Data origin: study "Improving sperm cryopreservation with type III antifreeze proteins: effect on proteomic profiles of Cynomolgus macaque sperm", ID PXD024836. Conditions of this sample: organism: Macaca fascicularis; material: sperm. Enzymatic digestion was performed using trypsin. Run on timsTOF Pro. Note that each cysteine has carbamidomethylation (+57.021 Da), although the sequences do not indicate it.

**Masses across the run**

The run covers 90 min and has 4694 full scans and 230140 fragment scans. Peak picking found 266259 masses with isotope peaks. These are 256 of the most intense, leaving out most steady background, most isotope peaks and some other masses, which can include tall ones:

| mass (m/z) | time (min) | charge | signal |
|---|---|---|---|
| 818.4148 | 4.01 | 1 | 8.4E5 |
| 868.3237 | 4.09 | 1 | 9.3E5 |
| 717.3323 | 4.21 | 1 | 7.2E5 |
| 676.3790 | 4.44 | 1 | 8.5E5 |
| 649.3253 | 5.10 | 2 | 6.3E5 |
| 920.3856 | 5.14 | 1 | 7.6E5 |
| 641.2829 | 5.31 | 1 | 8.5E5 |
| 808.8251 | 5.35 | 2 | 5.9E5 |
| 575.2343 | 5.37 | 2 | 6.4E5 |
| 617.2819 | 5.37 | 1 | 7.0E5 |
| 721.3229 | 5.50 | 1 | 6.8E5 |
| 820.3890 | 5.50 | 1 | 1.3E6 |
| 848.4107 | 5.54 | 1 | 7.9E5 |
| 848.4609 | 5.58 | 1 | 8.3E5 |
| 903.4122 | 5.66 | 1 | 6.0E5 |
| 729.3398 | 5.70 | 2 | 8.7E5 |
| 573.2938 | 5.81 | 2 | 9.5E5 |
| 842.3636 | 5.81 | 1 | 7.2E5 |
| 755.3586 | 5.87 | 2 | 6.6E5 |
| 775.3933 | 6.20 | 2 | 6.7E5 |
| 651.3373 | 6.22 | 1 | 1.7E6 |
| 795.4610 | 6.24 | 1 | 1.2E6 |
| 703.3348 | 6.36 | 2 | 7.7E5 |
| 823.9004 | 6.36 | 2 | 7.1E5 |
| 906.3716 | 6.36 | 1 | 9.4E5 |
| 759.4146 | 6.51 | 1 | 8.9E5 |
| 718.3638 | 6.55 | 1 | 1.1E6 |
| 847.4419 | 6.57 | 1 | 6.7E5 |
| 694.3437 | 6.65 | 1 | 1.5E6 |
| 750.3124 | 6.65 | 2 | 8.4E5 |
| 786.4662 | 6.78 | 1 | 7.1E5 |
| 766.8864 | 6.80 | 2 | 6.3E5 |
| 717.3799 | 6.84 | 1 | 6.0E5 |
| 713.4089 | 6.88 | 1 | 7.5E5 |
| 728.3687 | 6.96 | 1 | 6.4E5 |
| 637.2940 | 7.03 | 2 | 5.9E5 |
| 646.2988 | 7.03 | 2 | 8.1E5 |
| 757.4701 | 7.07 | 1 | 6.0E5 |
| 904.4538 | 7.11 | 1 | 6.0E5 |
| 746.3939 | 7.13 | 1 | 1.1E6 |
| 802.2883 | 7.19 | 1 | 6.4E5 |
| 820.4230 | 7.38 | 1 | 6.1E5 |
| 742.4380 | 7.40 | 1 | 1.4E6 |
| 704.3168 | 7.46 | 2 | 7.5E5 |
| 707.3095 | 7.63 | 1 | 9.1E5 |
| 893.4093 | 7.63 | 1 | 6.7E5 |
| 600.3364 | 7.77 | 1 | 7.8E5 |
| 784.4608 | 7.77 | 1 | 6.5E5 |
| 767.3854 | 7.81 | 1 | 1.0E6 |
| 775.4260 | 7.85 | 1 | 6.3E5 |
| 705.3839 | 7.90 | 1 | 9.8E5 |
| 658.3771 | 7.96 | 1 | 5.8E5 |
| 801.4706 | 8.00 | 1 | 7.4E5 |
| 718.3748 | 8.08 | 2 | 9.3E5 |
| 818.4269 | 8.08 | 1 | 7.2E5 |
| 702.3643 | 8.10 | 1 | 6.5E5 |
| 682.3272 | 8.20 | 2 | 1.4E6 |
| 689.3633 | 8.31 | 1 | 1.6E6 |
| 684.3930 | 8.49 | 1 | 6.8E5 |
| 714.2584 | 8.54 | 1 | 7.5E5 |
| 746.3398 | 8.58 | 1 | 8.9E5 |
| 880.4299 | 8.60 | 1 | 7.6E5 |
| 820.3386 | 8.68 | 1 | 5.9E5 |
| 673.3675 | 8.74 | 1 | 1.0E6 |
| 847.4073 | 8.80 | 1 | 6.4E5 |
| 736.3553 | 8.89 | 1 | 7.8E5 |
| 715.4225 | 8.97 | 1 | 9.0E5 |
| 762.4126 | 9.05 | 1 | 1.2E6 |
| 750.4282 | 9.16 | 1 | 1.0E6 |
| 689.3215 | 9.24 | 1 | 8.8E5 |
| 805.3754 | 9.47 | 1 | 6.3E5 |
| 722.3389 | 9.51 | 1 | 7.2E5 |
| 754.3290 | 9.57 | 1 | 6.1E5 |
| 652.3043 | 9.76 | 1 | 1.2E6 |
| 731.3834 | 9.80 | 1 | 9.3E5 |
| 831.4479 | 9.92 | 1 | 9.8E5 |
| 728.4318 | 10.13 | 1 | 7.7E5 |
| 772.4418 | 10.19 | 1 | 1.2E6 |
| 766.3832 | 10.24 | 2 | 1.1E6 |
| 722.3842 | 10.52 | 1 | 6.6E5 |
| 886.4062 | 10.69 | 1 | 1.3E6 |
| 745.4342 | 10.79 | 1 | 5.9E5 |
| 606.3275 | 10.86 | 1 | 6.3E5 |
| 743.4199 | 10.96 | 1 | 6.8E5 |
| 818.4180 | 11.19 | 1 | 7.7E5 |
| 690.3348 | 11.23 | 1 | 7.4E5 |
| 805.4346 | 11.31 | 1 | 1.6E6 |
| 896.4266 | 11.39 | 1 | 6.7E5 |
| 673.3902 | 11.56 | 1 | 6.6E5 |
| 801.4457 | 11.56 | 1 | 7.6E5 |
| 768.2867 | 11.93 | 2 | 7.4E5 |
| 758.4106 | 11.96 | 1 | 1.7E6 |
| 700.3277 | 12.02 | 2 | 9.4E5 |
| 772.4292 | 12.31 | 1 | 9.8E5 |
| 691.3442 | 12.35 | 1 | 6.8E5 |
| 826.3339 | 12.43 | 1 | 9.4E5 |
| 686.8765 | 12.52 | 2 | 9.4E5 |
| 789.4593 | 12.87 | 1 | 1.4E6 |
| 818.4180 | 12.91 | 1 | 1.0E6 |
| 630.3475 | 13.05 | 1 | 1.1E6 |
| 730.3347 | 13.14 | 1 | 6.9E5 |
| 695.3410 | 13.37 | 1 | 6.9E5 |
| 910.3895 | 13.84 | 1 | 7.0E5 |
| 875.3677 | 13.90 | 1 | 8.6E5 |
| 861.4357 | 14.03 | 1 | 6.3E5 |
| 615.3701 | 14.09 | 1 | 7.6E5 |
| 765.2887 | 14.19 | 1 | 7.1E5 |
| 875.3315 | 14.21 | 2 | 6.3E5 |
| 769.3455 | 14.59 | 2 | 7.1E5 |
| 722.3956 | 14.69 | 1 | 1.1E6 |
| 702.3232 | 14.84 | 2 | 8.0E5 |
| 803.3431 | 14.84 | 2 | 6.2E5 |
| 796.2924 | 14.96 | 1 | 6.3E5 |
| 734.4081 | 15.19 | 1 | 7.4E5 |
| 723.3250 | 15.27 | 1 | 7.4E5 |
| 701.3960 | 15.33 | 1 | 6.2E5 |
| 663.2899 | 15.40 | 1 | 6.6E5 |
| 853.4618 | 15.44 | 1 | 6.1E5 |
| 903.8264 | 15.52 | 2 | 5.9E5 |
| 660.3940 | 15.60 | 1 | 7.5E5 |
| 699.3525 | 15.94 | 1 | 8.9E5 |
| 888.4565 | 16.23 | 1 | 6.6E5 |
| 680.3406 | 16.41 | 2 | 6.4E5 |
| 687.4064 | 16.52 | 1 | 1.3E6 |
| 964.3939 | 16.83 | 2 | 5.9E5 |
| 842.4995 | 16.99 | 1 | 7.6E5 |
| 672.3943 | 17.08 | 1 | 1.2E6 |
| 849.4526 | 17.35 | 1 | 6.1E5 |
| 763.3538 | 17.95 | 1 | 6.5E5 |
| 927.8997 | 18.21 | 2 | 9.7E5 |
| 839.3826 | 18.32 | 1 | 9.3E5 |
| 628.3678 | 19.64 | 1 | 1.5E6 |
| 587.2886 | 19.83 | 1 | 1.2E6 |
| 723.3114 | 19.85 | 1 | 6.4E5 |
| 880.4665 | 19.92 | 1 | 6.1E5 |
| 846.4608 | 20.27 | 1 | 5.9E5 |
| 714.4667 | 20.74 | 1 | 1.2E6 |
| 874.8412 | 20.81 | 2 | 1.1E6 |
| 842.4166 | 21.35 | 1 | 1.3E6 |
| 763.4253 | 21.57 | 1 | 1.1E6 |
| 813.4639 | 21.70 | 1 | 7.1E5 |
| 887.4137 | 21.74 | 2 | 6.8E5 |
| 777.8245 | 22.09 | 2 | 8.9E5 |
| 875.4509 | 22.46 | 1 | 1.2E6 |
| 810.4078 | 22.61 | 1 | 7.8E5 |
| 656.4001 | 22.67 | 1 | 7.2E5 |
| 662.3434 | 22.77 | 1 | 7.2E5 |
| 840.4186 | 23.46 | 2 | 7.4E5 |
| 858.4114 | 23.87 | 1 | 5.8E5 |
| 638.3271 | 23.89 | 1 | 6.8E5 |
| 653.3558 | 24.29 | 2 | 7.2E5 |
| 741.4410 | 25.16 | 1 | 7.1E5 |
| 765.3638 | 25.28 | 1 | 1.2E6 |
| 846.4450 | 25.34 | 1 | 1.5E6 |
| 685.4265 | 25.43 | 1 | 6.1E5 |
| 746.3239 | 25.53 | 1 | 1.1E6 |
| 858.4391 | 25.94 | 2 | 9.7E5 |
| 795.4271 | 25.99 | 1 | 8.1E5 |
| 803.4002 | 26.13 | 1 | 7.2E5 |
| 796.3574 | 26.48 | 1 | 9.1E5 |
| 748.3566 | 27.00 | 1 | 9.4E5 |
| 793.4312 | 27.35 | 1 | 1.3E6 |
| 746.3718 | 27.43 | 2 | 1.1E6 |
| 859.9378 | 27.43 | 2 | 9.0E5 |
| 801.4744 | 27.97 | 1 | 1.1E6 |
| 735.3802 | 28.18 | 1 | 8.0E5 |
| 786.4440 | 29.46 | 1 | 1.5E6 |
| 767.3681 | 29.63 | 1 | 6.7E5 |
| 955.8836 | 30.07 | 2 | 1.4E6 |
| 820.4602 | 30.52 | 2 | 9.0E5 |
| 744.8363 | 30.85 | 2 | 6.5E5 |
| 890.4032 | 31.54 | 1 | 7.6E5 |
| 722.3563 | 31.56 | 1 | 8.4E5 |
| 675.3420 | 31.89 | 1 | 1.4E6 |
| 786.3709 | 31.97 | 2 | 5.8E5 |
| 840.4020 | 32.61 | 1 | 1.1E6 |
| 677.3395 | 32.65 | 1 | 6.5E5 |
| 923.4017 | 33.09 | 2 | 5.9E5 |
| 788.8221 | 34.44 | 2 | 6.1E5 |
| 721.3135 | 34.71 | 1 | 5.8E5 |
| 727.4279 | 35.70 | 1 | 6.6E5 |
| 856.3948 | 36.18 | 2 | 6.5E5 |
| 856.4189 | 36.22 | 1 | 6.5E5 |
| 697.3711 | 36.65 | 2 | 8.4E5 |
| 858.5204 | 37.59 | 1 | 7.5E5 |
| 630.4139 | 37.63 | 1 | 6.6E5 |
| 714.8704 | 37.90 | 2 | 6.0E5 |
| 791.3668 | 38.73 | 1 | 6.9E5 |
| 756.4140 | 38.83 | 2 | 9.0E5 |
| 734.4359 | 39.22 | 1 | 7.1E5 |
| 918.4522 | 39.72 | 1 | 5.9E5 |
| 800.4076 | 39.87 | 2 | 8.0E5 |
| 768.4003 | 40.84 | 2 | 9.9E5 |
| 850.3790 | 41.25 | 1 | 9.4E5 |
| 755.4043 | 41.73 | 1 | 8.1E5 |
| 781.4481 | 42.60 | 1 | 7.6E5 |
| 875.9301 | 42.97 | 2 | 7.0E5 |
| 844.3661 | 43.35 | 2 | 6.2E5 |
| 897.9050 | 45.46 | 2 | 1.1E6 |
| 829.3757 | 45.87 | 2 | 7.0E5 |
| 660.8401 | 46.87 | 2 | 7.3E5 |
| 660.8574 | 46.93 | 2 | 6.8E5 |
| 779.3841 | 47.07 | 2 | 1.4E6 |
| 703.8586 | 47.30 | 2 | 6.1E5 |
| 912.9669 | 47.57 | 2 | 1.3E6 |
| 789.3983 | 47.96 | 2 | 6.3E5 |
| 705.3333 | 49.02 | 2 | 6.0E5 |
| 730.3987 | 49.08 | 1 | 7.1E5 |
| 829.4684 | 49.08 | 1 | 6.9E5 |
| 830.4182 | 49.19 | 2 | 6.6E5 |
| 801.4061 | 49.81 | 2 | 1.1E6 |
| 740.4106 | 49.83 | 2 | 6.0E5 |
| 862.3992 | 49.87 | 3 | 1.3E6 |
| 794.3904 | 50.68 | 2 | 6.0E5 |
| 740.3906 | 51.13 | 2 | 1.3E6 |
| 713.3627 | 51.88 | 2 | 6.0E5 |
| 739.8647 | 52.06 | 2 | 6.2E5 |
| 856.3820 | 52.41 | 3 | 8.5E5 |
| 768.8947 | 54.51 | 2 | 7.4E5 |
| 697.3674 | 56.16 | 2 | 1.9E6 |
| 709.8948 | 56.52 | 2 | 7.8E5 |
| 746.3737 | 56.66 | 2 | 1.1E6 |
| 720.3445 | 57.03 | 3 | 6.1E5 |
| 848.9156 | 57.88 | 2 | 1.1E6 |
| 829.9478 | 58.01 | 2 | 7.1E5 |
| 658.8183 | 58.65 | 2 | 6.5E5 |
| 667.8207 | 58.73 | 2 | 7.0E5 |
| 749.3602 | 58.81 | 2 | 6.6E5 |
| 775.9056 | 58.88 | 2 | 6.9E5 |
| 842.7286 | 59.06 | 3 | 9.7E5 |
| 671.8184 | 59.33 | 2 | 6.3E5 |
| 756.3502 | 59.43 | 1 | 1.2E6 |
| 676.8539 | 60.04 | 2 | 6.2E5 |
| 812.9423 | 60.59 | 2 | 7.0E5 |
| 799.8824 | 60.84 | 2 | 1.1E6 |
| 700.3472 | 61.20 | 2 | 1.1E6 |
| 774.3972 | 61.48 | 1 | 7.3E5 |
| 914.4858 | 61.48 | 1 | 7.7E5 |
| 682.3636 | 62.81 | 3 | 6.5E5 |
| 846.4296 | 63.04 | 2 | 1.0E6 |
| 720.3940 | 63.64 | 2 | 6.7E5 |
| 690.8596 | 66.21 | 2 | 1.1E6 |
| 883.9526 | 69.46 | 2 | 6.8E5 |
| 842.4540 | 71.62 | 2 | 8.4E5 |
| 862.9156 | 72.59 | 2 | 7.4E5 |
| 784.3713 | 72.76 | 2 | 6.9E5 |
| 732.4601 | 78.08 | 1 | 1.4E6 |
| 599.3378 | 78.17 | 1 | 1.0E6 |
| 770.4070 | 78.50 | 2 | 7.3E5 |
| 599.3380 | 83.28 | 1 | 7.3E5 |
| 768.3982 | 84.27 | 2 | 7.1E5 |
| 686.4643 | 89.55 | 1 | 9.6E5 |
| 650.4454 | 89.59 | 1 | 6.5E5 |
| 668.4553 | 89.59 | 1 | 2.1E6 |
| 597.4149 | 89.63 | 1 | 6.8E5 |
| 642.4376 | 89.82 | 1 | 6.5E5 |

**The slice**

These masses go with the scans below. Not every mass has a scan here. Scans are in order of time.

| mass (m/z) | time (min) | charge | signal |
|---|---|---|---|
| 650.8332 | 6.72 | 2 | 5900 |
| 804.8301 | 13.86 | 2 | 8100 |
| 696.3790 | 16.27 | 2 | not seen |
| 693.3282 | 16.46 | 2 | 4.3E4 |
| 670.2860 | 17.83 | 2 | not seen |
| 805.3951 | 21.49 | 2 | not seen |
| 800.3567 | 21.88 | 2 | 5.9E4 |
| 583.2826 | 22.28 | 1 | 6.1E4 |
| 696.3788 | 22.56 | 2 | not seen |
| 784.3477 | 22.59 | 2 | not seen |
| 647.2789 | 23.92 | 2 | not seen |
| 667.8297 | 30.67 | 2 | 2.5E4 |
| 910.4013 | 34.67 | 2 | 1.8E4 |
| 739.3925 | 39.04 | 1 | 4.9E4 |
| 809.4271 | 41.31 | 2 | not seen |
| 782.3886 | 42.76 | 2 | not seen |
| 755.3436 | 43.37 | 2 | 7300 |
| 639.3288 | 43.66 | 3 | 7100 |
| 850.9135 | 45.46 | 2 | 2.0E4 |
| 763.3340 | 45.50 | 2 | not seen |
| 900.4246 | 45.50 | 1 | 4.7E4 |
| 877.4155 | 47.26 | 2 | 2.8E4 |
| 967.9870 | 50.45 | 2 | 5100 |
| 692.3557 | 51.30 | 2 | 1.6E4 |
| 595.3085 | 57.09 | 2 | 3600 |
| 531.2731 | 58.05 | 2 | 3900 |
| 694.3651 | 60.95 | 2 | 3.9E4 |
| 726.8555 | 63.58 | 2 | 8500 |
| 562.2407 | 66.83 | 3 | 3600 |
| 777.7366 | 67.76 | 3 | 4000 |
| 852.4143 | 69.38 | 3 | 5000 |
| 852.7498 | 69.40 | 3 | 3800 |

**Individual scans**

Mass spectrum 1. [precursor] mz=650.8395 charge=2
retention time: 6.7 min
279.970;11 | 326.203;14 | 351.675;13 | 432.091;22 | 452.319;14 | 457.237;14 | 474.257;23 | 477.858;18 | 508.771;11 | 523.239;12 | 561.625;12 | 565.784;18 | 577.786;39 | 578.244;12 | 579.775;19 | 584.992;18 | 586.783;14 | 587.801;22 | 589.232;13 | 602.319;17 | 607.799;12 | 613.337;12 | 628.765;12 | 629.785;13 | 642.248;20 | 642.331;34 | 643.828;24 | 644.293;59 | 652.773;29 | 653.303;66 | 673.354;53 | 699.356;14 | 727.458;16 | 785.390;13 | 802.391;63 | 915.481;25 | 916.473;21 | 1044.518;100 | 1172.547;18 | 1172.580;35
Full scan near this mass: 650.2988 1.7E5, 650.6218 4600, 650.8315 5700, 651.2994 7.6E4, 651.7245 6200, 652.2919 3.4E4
Assigned peaks: 457.24 is y4-NH3; 474.26 is y4; 577.79 is y10-H2O²⁺; 586.78 is y10²⁺; 602.32 is y5; 642.33 is precursor-NH3²⁺; 673.35 is y6; 699.36 is b6; 802.39 is y7; 915.48 is y8; 1044.52 is y9; 1172.58 is y10
Proposed sequence: KQELEAQVAER
Conf.: secure

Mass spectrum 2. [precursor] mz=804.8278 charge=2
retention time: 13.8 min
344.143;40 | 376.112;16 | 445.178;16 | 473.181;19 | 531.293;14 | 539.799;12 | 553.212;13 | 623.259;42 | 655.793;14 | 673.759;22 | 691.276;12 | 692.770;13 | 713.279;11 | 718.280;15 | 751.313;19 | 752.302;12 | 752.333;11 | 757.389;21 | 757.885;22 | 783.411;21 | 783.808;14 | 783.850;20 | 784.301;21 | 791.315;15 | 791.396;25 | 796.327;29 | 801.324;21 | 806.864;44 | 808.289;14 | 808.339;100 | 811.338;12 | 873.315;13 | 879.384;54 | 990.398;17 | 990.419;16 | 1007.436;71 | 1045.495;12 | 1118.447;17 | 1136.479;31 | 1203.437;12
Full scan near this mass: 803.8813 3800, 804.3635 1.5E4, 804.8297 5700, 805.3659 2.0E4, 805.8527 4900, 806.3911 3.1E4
Assigned peaks: 344.14 is b3; 376.11 is int(DME); 473.18 is b4; 623.26 is y5; 751.31 is y6; 784.30 is b7-NH3; 791.32 is y7-NH3; 796.33 is precursor-NH3²⁺; 801.32 is b7; 808.34 is y7; 879.38 is y8; 990.42 is y9-NH3; 1007.44 is y9; 1118.45 is y10-H2O; 1136.48 is y10
Proposed sequence: DLDEEQAGQTDMEK
Conf.: probable

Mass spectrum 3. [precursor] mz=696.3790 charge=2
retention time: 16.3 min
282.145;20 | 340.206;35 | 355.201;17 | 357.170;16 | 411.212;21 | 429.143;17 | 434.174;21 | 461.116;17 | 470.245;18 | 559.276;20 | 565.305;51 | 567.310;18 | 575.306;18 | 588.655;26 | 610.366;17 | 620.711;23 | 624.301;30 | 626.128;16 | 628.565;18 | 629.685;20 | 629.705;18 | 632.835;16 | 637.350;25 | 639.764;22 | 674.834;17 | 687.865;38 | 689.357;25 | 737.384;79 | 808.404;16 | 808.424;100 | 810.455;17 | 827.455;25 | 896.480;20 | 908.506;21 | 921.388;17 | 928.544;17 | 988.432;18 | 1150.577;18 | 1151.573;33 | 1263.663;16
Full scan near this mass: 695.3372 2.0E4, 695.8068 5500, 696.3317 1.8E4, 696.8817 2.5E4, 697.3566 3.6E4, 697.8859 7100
Assigned peaks: 565.31 is y4; 567.31 is b5-NH3; 687.87 is precursor-NH3²⁺; 737.38 is y6; 808.42 is y7; 827.46 is b8; 908.51 is b9-H2O; 1150.58 is y10; 1263.66 is y11
Proposed sequence: KLDQVATAVYQR
Conf.: probable

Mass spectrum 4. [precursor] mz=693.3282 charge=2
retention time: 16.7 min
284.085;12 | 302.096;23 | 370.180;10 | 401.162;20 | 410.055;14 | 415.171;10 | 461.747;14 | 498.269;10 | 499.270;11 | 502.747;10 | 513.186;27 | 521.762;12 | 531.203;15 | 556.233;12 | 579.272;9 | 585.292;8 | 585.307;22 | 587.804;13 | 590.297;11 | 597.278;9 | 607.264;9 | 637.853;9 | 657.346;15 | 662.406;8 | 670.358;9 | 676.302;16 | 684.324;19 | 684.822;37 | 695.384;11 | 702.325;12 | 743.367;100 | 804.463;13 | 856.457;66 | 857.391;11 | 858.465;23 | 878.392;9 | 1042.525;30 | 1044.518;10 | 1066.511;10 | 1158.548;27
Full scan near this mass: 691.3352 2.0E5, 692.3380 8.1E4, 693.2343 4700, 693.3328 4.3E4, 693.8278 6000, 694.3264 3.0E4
Assigned peaks: 284.09 is int(DGE-H2O); 302.10 is int(DGE); 401.16 is b4; 498.27 is y4; 521.76 is y10²⁺; 579.27 is y11²⁺; 585.31 is y5; 597.28 is b12-H2O²⁺; 684.32 is precursor-H2O²⁺; 684.82 is precursor-NH3²⁺; 743.37 is y7; 856.46 is y8; 1042.53 is y10
Proposed sequence: EVDGEISASHVSR
Conf.: secure

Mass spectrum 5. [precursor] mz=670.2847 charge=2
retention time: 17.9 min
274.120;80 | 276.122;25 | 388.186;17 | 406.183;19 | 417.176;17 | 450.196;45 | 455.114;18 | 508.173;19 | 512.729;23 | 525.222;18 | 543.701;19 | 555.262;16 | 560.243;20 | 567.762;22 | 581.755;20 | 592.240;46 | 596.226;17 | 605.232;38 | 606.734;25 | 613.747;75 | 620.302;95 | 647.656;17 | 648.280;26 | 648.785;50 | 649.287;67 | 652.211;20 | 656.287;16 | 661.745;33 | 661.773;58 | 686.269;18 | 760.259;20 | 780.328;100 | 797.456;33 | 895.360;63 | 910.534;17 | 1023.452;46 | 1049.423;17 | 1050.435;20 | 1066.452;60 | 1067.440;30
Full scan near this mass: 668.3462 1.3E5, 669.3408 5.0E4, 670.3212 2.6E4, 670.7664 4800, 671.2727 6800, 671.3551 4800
Assigned peaks: 274.12 is b2; 417.18 is int(GIMD); 450.20 is y4; 525.22 is y9-NH3²⁺; 560.24 is b4; 605.23 is y10-NH3²⁺; 613.75 is y10²⁺; 620.30 is y6; 661.77 is precursor-NH3²⁺; 760.26 is b6-NH3; 780.33 is y7; 895.36 is y8; 1049.42 is y9-NH3; 1050.44 is y9-NH3 M+1; 1066.45 is y9
Proposed sequence: LCK(+43.01)DCGIMDGK
Conf.: probable

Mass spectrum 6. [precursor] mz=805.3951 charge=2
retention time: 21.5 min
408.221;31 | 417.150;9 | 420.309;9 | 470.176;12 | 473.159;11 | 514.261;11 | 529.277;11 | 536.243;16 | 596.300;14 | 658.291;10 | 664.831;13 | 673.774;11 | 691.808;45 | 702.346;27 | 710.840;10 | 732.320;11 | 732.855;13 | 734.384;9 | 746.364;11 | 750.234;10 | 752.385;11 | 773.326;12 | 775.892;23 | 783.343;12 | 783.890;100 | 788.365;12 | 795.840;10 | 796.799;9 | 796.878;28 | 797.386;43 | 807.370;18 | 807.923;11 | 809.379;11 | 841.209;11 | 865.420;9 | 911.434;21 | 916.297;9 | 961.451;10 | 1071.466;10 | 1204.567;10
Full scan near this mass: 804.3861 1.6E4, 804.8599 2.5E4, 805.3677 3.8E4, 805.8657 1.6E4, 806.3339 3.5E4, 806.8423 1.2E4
Assigned peaks: none
Proposed sequence: no peptide assigned

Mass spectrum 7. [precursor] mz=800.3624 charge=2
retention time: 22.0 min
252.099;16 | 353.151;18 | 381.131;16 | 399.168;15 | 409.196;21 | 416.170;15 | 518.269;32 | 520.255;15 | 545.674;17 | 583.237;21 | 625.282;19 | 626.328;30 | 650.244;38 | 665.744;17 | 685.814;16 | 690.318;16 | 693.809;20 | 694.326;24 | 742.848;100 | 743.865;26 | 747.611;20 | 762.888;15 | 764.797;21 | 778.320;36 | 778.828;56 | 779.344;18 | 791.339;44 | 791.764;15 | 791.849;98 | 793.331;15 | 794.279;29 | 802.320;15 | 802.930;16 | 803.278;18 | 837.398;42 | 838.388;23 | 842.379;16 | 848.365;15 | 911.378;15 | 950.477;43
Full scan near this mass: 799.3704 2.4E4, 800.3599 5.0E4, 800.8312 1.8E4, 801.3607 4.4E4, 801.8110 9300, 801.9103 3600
Assigned peaks: 650.24 is b6; 685.81 is y11-NH3²⁺; 690.32 is y5; 694.33 is y11²⁺; 742.85 is y12²⁺; 791.85 is precursor-NH3²⁺; 837.40 is y6; 950.48 is y7
Proposed sequence: DPENGHLFNCIQR
Conf.: uncertain
Lower-ranked matches: DPENGHIFNCIQR - uncertain
Leucine and isoleucine cannot be told apart here.

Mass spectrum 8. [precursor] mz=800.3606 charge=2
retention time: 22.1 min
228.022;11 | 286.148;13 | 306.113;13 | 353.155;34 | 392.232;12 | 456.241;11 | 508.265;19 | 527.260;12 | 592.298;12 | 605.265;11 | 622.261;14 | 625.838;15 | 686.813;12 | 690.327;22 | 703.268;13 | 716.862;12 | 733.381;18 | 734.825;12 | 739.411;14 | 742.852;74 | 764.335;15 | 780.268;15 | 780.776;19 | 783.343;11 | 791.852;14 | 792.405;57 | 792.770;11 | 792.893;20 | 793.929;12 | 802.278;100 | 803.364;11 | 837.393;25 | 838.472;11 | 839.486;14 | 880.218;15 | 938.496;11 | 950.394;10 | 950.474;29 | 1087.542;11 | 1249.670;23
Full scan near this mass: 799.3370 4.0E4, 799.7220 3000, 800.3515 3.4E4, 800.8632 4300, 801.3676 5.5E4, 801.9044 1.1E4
Assigned peaks: 286.15 is y2-NH3; 690.33 is y5; 742.85 is y12²⁺; 791.85 is precursor-NH3²⁺; 837.39 is y6; 950.47 is y7; 1087.54 is y8
Proposed sequence: DPENGHLFNCIQR
Conf.: uncertain
Lower-ranked matches: DPENGHIFNCIQR - uncertain
Leucine and isoleucine cannot be told apart here.

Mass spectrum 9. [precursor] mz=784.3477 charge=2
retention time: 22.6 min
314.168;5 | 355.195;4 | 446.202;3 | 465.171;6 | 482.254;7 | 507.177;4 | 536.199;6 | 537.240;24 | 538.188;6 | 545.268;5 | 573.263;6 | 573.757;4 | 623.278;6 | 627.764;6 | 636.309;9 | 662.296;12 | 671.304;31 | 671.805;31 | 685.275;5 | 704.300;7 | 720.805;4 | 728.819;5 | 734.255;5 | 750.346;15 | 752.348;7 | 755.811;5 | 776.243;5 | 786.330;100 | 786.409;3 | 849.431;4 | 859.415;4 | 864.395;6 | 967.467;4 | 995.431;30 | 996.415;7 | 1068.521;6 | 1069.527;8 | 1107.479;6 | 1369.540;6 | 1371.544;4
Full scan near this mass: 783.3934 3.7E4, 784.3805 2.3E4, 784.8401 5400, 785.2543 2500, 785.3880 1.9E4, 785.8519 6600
Assigned peaks: 314.17 is b3; 537.24 is y4; 545.27 is a5; 573.26 is b5; 627.76 is y10²⁺; 636.31 is y5; 685.28 is y11²⁺; 704.30 is b6; 750.35 is y6; 864.40 is y7; 995.43 is y8; 1369.54 is y11
Proposed sequence: VVDCVMNNVTCTR
Conf.: secure

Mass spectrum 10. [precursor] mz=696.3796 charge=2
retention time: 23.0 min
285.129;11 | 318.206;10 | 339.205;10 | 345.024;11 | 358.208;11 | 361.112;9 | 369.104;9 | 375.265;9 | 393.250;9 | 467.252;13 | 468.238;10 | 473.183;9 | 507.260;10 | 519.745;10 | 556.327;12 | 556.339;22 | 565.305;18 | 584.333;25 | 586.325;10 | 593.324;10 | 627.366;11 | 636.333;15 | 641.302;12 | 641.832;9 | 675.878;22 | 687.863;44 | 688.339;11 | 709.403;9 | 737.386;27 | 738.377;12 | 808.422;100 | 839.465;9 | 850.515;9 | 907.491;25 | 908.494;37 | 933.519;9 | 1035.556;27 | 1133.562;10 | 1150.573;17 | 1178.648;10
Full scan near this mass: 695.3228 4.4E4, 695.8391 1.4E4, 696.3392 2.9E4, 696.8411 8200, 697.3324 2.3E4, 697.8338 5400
The same precursor as scan 3, but 7 min later. Recurring here: scan 3's y4, y6, y7 and y10.
Assigned peaks: 467.25 is b4-H2O; 468.24 is b4-NH3; 556.34 is a5; 565.31 is y4; 584.33 is b5; 636.33 is y5; 687.86 is precursor-NH3²⁺; 737.39 is y6; 808.42 is y7; 907.49 is y8; 1035.56 is y9; 1150.57 is y10
Proposed sequence: KLDQVATAVYQR
Conf.: secure

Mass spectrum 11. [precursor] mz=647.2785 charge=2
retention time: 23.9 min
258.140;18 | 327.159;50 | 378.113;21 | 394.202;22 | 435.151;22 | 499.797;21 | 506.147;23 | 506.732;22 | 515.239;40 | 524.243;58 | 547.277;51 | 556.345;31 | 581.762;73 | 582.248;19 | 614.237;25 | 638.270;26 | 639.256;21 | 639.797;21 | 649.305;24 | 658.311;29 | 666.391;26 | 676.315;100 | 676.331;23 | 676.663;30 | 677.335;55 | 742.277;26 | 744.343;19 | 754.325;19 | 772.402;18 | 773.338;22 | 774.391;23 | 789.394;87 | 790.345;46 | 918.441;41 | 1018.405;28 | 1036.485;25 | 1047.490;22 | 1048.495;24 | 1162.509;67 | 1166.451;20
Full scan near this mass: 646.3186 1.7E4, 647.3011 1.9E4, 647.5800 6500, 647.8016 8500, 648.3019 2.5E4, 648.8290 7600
Assigned peaks: 258.14 is y2-H2O; 515.24 is y8-H2O²⁺; 524.24 is y8²⁺; 547.28 is y4; 581.76 is y9²⁺; 638.27 is precursor-H2O²⁺; 658.31 is y5-H2O; 676.33 is y5; 789.39 is y6; 918.44 is y7; 1018.41 is b8; 1047.49 is y8; 1048.50 is y8 M+1; 1162.51 is y9
Proposed sequence: MDEELERDEK
Conf.: secure

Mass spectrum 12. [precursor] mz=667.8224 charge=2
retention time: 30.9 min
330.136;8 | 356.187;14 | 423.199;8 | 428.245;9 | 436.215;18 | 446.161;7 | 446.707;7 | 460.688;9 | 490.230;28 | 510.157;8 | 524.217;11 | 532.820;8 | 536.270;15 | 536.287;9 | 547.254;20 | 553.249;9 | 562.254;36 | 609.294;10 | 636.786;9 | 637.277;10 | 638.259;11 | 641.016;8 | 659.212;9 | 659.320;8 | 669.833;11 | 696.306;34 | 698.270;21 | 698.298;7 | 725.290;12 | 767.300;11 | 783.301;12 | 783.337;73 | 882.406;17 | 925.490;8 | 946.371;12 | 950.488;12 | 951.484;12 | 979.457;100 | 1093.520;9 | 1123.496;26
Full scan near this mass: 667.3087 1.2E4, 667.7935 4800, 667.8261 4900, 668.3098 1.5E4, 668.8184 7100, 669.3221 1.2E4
Assigned peaks: 356.19 is b4; 436.22 is b5-NH3; 490.23 is y8²⁺; 510.16 is int(SCDF); 547.25 is y9²⁺; 696.31 is y5; 783.34 is y6; 882.41 is y7; 979.46 is y8
Proposed sequence: LGANPVSCDFVR
Conf.: secure

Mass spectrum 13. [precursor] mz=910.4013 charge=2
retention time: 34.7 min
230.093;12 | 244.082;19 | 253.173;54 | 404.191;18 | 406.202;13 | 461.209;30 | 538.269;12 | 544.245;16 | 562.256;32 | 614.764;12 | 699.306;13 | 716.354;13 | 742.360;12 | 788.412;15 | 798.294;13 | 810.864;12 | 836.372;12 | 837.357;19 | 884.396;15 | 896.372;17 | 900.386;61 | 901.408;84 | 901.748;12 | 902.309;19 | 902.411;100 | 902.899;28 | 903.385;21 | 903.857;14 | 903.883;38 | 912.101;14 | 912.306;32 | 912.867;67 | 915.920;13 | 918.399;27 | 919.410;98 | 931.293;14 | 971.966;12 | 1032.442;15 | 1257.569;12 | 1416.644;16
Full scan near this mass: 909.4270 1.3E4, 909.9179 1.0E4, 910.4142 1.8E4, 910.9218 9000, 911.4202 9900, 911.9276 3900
Assigned peaks: none
Proposed sequence: unidentified

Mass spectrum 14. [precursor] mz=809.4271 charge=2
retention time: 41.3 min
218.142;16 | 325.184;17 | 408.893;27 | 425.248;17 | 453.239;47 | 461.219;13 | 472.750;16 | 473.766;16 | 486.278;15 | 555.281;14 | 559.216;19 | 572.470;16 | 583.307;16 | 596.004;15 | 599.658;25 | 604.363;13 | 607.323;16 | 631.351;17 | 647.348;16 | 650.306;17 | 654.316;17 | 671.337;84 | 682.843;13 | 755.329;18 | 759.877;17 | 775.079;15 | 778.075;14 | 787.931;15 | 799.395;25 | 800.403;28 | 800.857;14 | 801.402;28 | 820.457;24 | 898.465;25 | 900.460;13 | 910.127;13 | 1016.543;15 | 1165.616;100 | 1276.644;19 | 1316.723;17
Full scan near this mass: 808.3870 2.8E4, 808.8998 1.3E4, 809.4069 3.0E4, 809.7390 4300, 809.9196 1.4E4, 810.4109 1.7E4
Assigned peaks: 325.18 is b4; 425.25 is a5; 453.24 is b5; 583.31 is y11²⁺; 607.32 is b7; 647.35 is y12²⁺; 654.32 is y6-NH3; 671.34 is y6; 799.40 is y7; 898.47 is y8; 1165.62 is y11; 1276.64 is y12-NH3
Proposed sequence: PGAVQPGLVQPGVDQR
Conf.: probable

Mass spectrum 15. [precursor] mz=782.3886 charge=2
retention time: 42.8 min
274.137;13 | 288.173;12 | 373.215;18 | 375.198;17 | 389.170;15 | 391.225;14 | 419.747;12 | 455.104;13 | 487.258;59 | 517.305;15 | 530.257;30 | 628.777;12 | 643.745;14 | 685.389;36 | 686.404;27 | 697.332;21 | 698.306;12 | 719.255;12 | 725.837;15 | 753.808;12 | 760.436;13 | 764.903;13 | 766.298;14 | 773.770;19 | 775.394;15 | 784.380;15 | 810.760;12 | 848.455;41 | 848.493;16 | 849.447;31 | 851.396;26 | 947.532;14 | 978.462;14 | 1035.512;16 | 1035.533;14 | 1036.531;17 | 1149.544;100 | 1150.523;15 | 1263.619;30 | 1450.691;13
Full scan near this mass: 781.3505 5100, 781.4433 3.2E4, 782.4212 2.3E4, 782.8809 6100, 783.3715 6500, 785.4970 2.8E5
Assigned peaks: 373.22 is y3; 487.26 is y4; 530.26 is b5; 685.39 is y6; 697.33 is y12²⁺; 698.31 is b7-H2O; 725.84 is y13²⁺; 848.46 is y7; 978.46 is b9; 1149.54 is y10; 1450.69 is y13
Proposed sequence: IGMIDGEYVVNPTR
Conf.: secure

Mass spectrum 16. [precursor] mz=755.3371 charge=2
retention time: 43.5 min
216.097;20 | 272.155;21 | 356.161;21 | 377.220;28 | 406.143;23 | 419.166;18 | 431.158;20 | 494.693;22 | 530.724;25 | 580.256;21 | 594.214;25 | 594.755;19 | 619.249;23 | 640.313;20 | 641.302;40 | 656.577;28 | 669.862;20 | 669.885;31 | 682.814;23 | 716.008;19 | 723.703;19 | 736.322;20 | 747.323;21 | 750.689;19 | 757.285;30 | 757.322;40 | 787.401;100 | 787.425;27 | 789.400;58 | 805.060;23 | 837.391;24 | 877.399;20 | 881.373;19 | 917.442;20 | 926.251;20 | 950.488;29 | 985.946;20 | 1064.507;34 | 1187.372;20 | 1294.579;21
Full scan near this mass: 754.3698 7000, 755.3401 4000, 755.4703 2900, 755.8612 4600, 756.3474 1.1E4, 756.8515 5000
Assigned peaks: 216.10 is b2; 377.22 is y3; 787.43 is y7; 1294.58 is y11
Proposed sequence: TNACFEPANQMVK
Conf.: outside chance

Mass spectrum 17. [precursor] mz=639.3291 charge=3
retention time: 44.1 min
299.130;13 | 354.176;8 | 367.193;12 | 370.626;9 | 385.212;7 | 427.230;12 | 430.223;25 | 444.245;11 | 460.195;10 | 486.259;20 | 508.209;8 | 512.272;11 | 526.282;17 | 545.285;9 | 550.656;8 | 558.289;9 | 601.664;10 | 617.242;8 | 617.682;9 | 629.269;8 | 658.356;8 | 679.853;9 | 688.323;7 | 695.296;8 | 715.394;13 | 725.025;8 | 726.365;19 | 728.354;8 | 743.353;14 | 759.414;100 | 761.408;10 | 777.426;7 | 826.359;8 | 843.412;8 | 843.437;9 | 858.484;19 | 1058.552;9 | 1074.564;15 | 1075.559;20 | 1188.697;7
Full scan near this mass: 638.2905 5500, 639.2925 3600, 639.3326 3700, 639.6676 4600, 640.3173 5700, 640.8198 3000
Assigned peaks: 299.13 is b3-H2O; 430.22 is b4; 444.25 is y4; 545.29 is y5; 558.29 is b5; 658.36 is y6; 679.85 is y13²⁺; 743.35 is b7; 759.41 is y7; 858.48 is y8; 1074.56 is y10; 1075.56 is y10 M+1
Proposed sequence: TSQIQGQVSEVTLTLDS(-18.01)K
Conf.: outside chance
Lower-ranked matches: TSQIQGQVSEVTLTLD(-18.01)SK - outside chance; TSQIQGQVSEVTLT(-18.01)LDSK - outside chance
Same sequence; the site is what is uncertain.

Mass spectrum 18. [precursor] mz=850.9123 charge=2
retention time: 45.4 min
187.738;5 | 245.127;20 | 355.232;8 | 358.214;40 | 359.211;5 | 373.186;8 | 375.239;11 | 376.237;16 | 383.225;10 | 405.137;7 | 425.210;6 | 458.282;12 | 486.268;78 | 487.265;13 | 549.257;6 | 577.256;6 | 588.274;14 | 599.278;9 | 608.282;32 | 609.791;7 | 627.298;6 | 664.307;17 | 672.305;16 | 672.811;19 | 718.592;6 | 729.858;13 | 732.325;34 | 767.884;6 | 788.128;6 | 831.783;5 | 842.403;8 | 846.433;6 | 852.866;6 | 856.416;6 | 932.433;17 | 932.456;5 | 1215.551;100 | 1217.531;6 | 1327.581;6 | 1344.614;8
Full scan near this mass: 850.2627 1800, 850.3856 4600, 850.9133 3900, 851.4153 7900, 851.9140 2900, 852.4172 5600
Assigned peaks: 245.13 is b2; 355.23 is int(LLQ); 358.21 is b3; 425.21 is y3; 486.27 is b4; 588.27 is y4; 599.28 is y11-H2O²⁺; 608.28 is y11²⁺; 672.31 is y12²⁺; 672.81 is y12²⁺ M+1; 732.33 is y6; 842.40 is precursor-NH3²⁺; 856.42 is b8; 932.43 is y8; 1215.55 is y11
Proposed sequence: MLLQPGESLGSYSYR
Conf.: secure

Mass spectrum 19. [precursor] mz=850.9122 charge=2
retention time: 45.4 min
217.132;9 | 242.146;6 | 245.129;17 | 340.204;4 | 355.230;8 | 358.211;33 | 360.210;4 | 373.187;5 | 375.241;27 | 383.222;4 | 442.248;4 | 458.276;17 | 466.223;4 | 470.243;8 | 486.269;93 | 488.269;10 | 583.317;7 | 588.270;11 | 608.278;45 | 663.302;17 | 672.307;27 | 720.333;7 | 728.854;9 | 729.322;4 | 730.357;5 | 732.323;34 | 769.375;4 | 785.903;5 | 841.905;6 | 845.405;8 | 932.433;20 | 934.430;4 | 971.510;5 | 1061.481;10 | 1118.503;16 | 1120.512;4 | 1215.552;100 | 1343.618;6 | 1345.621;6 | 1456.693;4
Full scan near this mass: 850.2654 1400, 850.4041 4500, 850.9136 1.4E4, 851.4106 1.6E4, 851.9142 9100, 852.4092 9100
The same precursor as scan 18 and at about the same time. Shared peaks include scan 18's b3, b4, y4, y6, y8, y11, y11²⁺ and y12²⁺.
Assigned peaks: 217.13 is a2; 242.15 is int(LQ); 245.13 is b2; 340.20 is b3-H2O; 355.23 is int(LLQ); 358.21 is b3; 458.28 is a4; 486.27 is b4; 583.32 is b5; 588.27 is y4; 608.28 is y11²⁺; 663.30 is y12-H2O²⁺; 672.31 is y12²⁺; 720.33 is y13-NH3²⁺; 728.85 is y13²⁺; 732.32 is y6; 769.38 is b7; 841.91 is precursor-H2O²⁺; 845.41 is y7; 932.43 is y8; 1061.48 is y9; 1118.50 is y10; 1215.55 is y11; 1343.62 is y12; 1345.62 is b13-H2O; 1456.69 is y13
Proposed sequence: MLLQPGESLGSYSYR
Conf.: secure

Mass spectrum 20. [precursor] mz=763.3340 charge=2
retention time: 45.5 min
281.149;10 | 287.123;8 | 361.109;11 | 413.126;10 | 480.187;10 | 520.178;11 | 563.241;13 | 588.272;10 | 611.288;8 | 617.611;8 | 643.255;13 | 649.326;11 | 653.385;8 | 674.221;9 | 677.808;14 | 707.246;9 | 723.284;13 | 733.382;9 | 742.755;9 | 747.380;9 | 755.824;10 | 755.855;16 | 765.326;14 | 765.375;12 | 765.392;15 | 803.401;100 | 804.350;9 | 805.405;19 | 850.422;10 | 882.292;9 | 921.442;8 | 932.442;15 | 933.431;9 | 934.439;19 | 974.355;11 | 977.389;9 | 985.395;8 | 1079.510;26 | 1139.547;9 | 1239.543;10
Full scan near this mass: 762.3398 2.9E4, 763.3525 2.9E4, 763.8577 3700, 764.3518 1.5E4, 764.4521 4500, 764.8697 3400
Assigned peaks: 803.40 is y7; 932.44 is y8; 1079.51 is y9; 1239.54 is y10
Proposed sequence: TNACFEPANQM(+15.99)VK
Conf.: probable

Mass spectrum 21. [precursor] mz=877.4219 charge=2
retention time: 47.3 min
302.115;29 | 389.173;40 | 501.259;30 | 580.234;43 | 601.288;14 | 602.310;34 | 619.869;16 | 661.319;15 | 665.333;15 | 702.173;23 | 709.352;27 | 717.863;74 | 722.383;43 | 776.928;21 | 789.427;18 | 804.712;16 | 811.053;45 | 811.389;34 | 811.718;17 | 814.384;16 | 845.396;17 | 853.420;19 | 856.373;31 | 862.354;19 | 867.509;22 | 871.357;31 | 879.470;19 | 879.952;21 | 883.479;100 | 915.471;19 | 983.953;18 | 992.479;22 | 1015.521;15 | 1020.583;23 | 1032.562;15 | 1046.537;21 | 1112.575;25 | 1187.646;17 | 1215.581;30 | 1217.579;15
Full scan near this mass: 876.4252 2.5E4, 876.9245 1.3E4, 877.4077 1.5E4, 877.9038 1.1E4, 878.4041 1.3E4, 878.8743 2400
Assigned peaks: 302.12 is b3-H2O; 501.26 is y4; 580.23 is b5; 602.31 is y5; 709.35 is y12-NH3²⁺; 717.86 is y12²⁺; 871.36 is b7; 883.48 is y8; 1046.54 is y9
Proposed sequence: STMPYQYPALTPEQK
Conf.: probable

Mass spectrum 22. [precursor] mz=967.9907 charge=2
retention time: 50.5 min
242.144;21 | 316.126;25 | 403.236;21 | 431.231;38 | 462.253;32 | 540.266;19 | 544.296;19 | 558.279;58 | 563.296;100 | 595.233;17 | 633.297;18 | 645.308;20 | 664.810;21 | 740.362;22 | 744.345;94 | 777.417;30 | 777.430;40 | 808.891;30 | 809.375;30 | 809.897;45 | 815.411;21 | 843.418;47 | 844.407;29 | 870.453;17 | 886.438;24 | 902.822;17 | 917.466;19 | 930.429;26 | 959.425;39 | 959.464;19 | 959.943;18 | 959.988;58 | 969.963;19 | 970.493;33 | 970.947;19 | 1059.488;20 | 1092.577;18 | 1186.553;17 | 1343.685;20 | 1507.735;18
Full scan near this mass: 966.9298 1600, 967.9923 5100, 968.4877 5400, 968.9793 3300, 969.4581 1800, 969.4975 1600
Assigned peaks: 462.25 is y4; 540.27 is b5-H2O; 558.28 is b5; 563.30 is y5; 744.35 is b7; 777.43 is y7; 843.42 is b8; 917.47 is y17²⁺; 930.43 is b9; 959.46 is precursor-NH3²⁺; 1059.49 is b10; 1092.58 is y10
Proposed sequence: TSQIQGQ(+0.98)VSEVTLTLDSK
Conf.: outside chance
Lower-ranked matches: TSQIQ(+0.98)GQVSEVTLTLDSK - outside chance; TSQ(+0.98)IQGQVSEVTLTLDSK - outside chance
Same sequence; the site is what is uncertain.

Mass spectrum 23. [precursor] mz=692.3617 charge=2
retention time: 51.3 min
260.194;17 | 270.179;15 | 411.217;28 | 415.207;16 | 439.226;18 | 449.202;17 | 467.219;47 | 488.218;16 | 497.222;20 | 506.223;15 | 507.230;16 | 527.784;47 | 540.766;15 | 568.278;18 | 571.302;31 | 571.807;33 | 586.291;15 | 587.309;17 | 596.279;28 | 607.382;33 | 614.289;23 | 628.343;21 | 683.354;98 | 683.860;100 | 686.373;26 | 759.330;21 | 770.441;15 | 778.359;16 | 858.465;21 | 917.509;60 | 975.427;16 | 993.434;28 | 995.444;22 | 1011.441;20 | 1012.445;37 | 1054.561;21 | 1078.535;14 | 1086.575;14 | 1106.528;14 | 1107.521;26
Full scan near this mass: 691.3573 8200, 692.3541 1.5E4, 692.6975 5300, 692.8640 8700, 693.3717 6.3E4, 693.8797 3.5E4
Assigned peaks: 260.19 is y2; 439.23 is a4; 449.20 is b4-H2O; 467.22 is b4; 497.22 is b8-H2O²⁺; 506.22 is b8²⁺; 527.78 is y8²⁺; 571.30 is y9²⁺; 571.81 is y9²⁺ M+1; 586.29 is a5; 596.28 is b5-H2O; 607.38 is y5; 614.29 is b5; 683.35 is precursor-H2O²⁺; 683.86 is precursor-NH3²⁺; 759.33 is b6-H2O; 770.44 is y6; 917.51 is y7; 993.43 is b8-H2O; 1011.44 is b8; 1054.56 is y8; 1106.53 is b9-H2O
Proposed sequence: ELSHFYFSIIK
Conf.: secure

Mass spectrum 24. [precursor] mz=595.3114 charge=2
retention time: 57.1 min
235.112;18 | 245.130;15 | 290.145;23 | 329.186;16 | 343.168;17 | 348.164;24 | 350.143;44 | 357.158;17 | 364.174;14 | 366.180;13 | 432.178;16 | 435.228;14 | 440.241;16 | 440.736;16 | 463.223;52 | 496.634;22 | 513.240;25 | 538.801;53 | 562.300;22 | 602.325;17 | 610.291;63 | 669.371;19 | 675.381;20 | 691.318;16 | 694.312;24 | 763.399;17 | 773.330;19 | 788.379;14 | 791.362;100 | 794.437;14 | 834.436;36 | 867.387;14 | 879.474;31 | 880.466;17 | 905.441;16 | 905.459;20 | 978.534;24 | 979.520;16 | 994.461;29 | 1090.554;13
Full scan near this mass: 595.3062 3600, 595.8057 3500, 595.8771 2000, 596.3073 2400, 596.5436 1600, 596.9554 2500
Assigned peaks: 694.31 is y5; 791.36 is y6; 1090.55 is y9
Proposed sequence: VSVIPHDLFY
Conf.: uncertain

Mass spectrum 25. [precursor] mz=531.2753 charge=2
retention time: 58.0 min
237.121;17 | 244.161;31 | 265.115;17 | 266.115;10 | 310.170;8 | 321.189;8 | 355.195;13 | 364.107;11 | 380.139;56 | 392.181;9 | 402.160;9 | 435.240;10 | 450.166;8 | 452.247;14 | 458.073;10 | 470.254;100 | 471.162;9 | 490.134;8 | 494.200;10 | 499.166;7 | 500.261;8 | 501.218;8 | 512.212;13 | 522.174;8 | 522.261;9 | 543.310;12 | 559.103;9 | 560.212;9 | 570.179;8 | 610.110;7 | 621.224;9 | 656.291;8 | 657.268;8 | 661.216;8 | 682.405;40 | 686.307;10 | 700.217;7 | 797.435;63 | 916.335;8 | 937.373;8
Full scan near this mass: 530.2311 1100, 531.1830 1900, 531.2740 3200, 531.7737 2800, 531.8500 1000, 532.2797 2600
Assigned peaks: 237.12 is a2; 244.16 is y2; 265.12 is b2; 355.20 is y3-H2O; 380.14 is b3; 452.25 is y4-H2O; 470.25 is y4; 522.26 is precursor-H2O²⁺; 682.41 is y6; 797.44 is y7
Proposed sequence: TYDLVPEPK
Conf.: probable

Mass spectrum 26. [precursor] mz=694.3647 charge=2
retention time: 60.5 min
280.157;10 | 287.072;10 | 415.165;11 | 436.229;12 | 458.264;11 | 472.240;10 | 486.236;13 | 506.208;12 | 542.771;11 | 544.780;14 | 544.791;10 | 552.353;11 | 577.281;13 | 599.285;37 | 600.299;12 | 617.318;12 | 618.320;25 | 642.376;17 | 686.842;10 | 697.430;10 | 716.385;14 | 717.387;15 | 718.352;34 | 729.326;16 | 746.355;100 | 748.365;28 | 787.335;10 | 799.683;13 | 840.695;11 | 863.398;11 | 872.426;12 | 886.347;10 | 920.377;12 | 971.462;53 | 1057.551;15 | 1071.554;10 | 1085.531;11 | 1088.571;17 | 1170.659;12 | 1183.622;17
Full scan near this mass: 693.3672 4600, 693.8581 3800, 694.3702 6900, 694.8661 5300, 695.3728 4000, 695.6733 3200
Assigned peaks: 436.23 is b4; 486.24 is b8²⁺; 542.77 is b9²⁺; 599.29 is b5; 642.38 is y6; 729.33 is b6-NH3; 746.36 is b6; 971.46 is b8; 1183.62 is b10
Proposed sequence: HNIAYFPQIVSV
Conf.: probable

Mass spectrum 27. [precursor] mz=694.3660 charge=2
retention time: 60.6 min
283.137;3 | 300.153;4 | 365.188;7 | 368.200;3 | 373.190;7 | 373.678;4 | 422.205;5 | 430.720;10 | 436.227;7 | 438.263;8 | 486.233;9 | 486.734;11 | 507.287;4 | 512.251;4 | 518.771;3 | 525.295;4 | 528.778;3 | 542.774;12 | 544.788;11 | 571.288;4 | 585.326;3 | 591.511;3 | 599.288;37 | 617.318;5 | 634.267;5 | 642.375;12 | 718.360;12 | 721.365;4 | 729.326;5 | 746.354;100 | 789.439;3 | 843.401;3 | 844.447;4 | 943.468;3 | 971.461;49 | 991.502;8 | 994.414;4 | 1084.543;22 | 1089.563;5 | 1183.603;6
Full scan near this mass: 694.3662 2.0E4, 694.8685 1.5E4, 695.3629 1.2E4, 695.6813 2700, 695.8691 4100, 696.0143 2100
Same precursor as scan 26 and at about the same time. Recurring here: scan 26's b4, b5, b6, b8, b8²⁺, b9²⁺, b10 and y6.
Assigned peaks: 365.19 is b3; 373.68 is b6²⁺; 422.21 is b7²⁺; 436.23 is b4; 438.26 is int(PQIV); 486.23 is b8²⁺; 486.73 is b8²⁺ M+1; 525.30 is int(PQIVS); 542.77 is b9²⁺; 571.29 is a5; 599.29 is b5; 642.38 is y6; 718.36 is a6; 729.33 is b6-NH3; 746.35 is b6; 789.44 is y7; 843.40 is b7; 943.47 is a8; 971.46 is b8; 1084.54 is b9; 1183.60 is b10
Proposed sequence: HNIAYFPQIVSV
Conf.: secure

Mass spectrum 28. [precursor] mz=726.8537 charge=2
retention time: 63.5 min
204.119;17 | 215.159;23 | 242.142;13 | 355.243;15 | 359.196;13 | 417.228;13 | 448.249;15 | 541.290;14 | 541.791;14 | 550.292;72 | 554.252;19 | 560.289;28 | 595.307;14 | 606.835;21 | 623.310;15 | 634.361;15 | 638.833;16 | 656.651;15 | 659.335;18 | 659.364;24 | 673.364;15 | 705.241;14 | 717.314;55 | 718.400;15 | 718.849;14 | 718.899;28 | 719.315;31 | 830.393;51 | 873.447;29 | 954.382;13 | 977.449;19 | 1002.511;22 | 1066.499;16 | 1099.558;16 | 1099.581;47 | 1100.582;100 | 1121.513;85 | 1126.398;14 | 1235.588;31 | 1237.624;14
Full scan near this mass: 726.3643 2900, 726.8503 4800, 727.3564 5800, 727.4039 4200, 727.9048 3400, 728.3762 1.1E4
Assigned peaks: none
Proposed sequence: unknown

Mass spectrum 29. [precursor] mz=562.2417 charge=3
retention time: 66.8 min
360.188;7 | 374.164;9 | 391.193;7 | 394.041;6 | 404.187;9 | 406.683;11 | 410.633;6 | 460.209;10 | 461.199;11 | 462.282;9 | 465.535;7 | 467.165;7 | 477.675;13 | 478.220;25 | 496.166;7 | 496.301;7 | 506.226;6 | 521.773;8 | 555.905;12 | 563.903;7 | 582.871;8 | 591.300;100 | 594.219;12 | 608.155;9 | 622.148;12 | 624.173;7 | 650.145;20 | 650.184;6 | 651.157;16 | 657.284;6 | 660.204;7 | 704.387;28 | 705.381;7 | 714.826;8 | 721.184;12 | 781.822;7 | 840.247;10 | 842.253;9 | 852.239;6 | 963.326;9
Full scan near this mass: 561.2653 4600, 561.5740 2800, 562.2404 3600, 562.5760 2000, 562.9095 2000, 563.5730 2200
Assigned peaks: none
Proposed sequence: no peptide assigned

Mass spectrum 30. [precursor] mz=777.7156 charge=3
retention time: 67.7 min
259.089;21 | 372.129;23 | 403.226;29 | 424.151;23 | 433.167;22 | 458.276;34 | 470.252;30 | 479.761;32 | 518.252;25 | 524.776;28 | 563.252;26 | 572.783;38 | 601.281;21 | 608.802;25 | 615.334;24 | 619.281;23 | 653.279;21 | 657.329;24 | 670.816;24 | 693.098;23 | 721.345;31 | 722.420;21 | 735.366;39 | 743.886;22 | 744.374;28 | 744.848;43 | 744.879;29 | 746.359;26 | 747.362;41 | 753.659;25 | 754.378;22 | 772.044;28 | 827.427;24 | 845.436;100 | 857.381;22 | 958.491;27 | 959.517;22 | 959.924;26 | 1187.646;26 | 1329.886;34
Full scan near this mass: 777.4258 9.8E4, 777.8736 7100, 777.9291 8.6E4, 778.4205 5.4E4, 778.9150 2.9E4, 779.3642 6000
Assigned peaks: 372.13 is int(PCN); 403.23 is y3; 433.17 is int(PGYD); 479.76 is y8²⁺; 518.25 is y4; 746.36 is y6; 772.04 is precursor-NH3³⁺; 827.43 is y7-H2O; 845.44 is y7
Proposed sequence: GGITKPGYDPCNLLVDLDDLR
Conf.: probable

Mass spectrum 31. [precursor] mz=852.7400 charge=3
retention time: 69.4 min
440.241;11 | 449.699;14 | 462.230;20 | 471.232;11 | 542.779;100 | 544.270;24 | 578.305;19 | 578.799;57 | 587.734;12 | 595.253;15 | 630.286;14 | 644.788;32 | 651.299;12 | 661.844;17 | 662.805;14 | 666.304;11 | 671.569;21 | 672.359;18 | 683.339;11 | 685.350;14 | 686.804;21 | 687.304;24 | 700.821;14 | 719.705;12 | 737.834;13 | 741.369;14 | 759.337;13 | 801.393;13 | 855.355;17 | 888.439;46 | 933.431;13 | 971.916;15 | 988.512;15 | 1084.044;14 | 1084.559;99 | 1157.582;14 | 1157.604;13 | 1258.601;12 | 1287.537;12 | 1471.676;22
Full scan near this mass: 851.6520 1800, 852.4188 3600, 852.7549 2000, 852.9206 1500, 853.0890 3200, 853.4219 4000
Assigned peaks: 462.23 is y3; 542.78 is y9²⁺; 578.31 is y10²⁺; 587.73 is b10²⁺; 672.36 is y5; 700.82 is b12²⁺; 888.44 is y7; 933.43 is b17-H2O²⁺; 1084.56 is y9; 1287.54 is b11; 1471.68 is b13
Proposed sequence: VDFALSCHEDLLAPVSEPIEWK selected as M+1
Conf.: probable

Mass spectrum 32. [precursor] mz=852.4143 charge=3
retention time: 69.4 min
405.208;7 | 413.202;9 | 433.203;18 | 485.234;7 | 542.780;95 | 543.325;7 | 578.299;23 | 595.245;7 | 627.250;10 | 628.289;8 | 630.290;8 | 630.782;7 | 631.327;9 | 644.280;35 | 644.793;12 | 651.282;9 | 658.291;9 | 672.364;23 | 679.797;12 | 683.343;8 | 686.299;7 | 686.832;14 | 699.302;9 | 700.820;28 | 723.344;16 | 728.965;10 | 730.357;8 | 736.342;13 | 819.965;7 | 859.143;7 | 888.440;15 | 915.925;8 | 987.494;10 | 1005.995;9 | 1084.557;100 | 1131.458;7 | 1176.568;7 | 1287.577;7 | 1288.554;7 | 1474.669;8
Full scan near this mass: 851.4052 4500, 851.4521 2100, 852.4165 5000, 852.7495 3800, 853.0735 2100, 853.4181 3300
Assigned peaks: 405.21 is a4; 433.20 is b4; 542.78 is y9²⁺; 578.30 is y10²⁺; 644.28 is b11²⁺; 672.36 is y5; 700.82 is b12²⁺; 736.34 is b13²⁺; 888.44 is y7; 987.49 is y8; 1084.56 is y9
Proposed sequence: VDFALSCHEDLLAPVSEPIEWK
Conf.: probable

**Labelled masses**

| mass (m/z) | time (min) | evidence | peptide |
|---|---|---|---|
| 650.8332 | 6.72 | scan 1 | KQELEAQVAER |
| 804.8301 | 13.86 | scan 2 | DLDEEQAGQTDMEK |
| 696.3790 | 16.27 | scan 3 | KLDQVATAVYQR |
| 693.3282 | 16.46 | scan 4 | EVDGEISASHVSR |
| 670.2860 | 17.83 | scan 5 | LCK(+43.01)DCGIMDGK |
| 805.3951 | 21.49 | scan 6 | unknown |
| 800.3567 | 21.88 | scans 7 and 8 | DPENGHLFNCIQR (I or L uncertain) |
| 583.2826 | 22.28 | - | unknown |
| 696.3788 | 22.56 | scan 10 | KLDQVATAVYQR |
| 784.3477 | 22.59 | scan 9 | VVDCVMNNVTCTR |
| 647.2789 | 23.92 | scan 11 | MDEELERDEK |
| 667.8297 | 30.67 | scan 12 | LGANPVSCDFVR |
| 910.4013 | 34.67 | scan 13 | unknown |
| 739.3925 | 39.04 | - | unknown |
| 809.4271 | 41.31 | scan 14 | PGAVQPGLVQPGVDQR |
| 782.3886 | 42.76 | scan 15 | IGMIDGEYVVNPTR |
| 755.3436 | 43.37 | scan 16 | TNACFEPANQMVK (only a guess) |
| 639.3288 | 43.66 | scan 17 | TSQIQGQVSEVTLTLDS(-18.01)K (only a guess) |
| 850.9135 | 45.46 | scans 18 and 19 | MLLQPGESLGSYSYR |
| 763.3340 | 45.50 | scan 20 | TNACFEPANQM(+15.99)VK |
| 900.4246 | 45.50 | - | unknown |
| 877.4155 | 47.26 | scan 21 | STMPYQYPALTPEQK |
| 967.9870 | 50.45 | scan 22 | TSQIQGQ(+0.98)VSEVTLTLDSK (only a guess) |
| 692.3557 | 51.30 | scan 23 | ELSHFYFSIIK |
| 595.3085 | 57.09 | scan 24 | VSVIPHDLFY (uncertain) |
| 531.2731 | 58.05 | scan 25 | TYDLVPEPK |
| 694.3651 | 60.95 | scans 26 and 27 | HNIAYFPQIVSV |
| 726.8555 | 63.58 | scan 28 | unknown |
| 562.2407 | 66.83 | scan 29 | unknown |
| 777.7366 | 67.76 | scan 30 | GGITKPGYDPCNLLVDLDDLR |
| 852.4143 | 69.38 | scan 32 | VDFALSCHEDLLAPVSEPIEWK |
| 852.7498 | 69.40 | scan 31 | VDFALSCHEDLLAPVSEPIEWK selected as M+1 |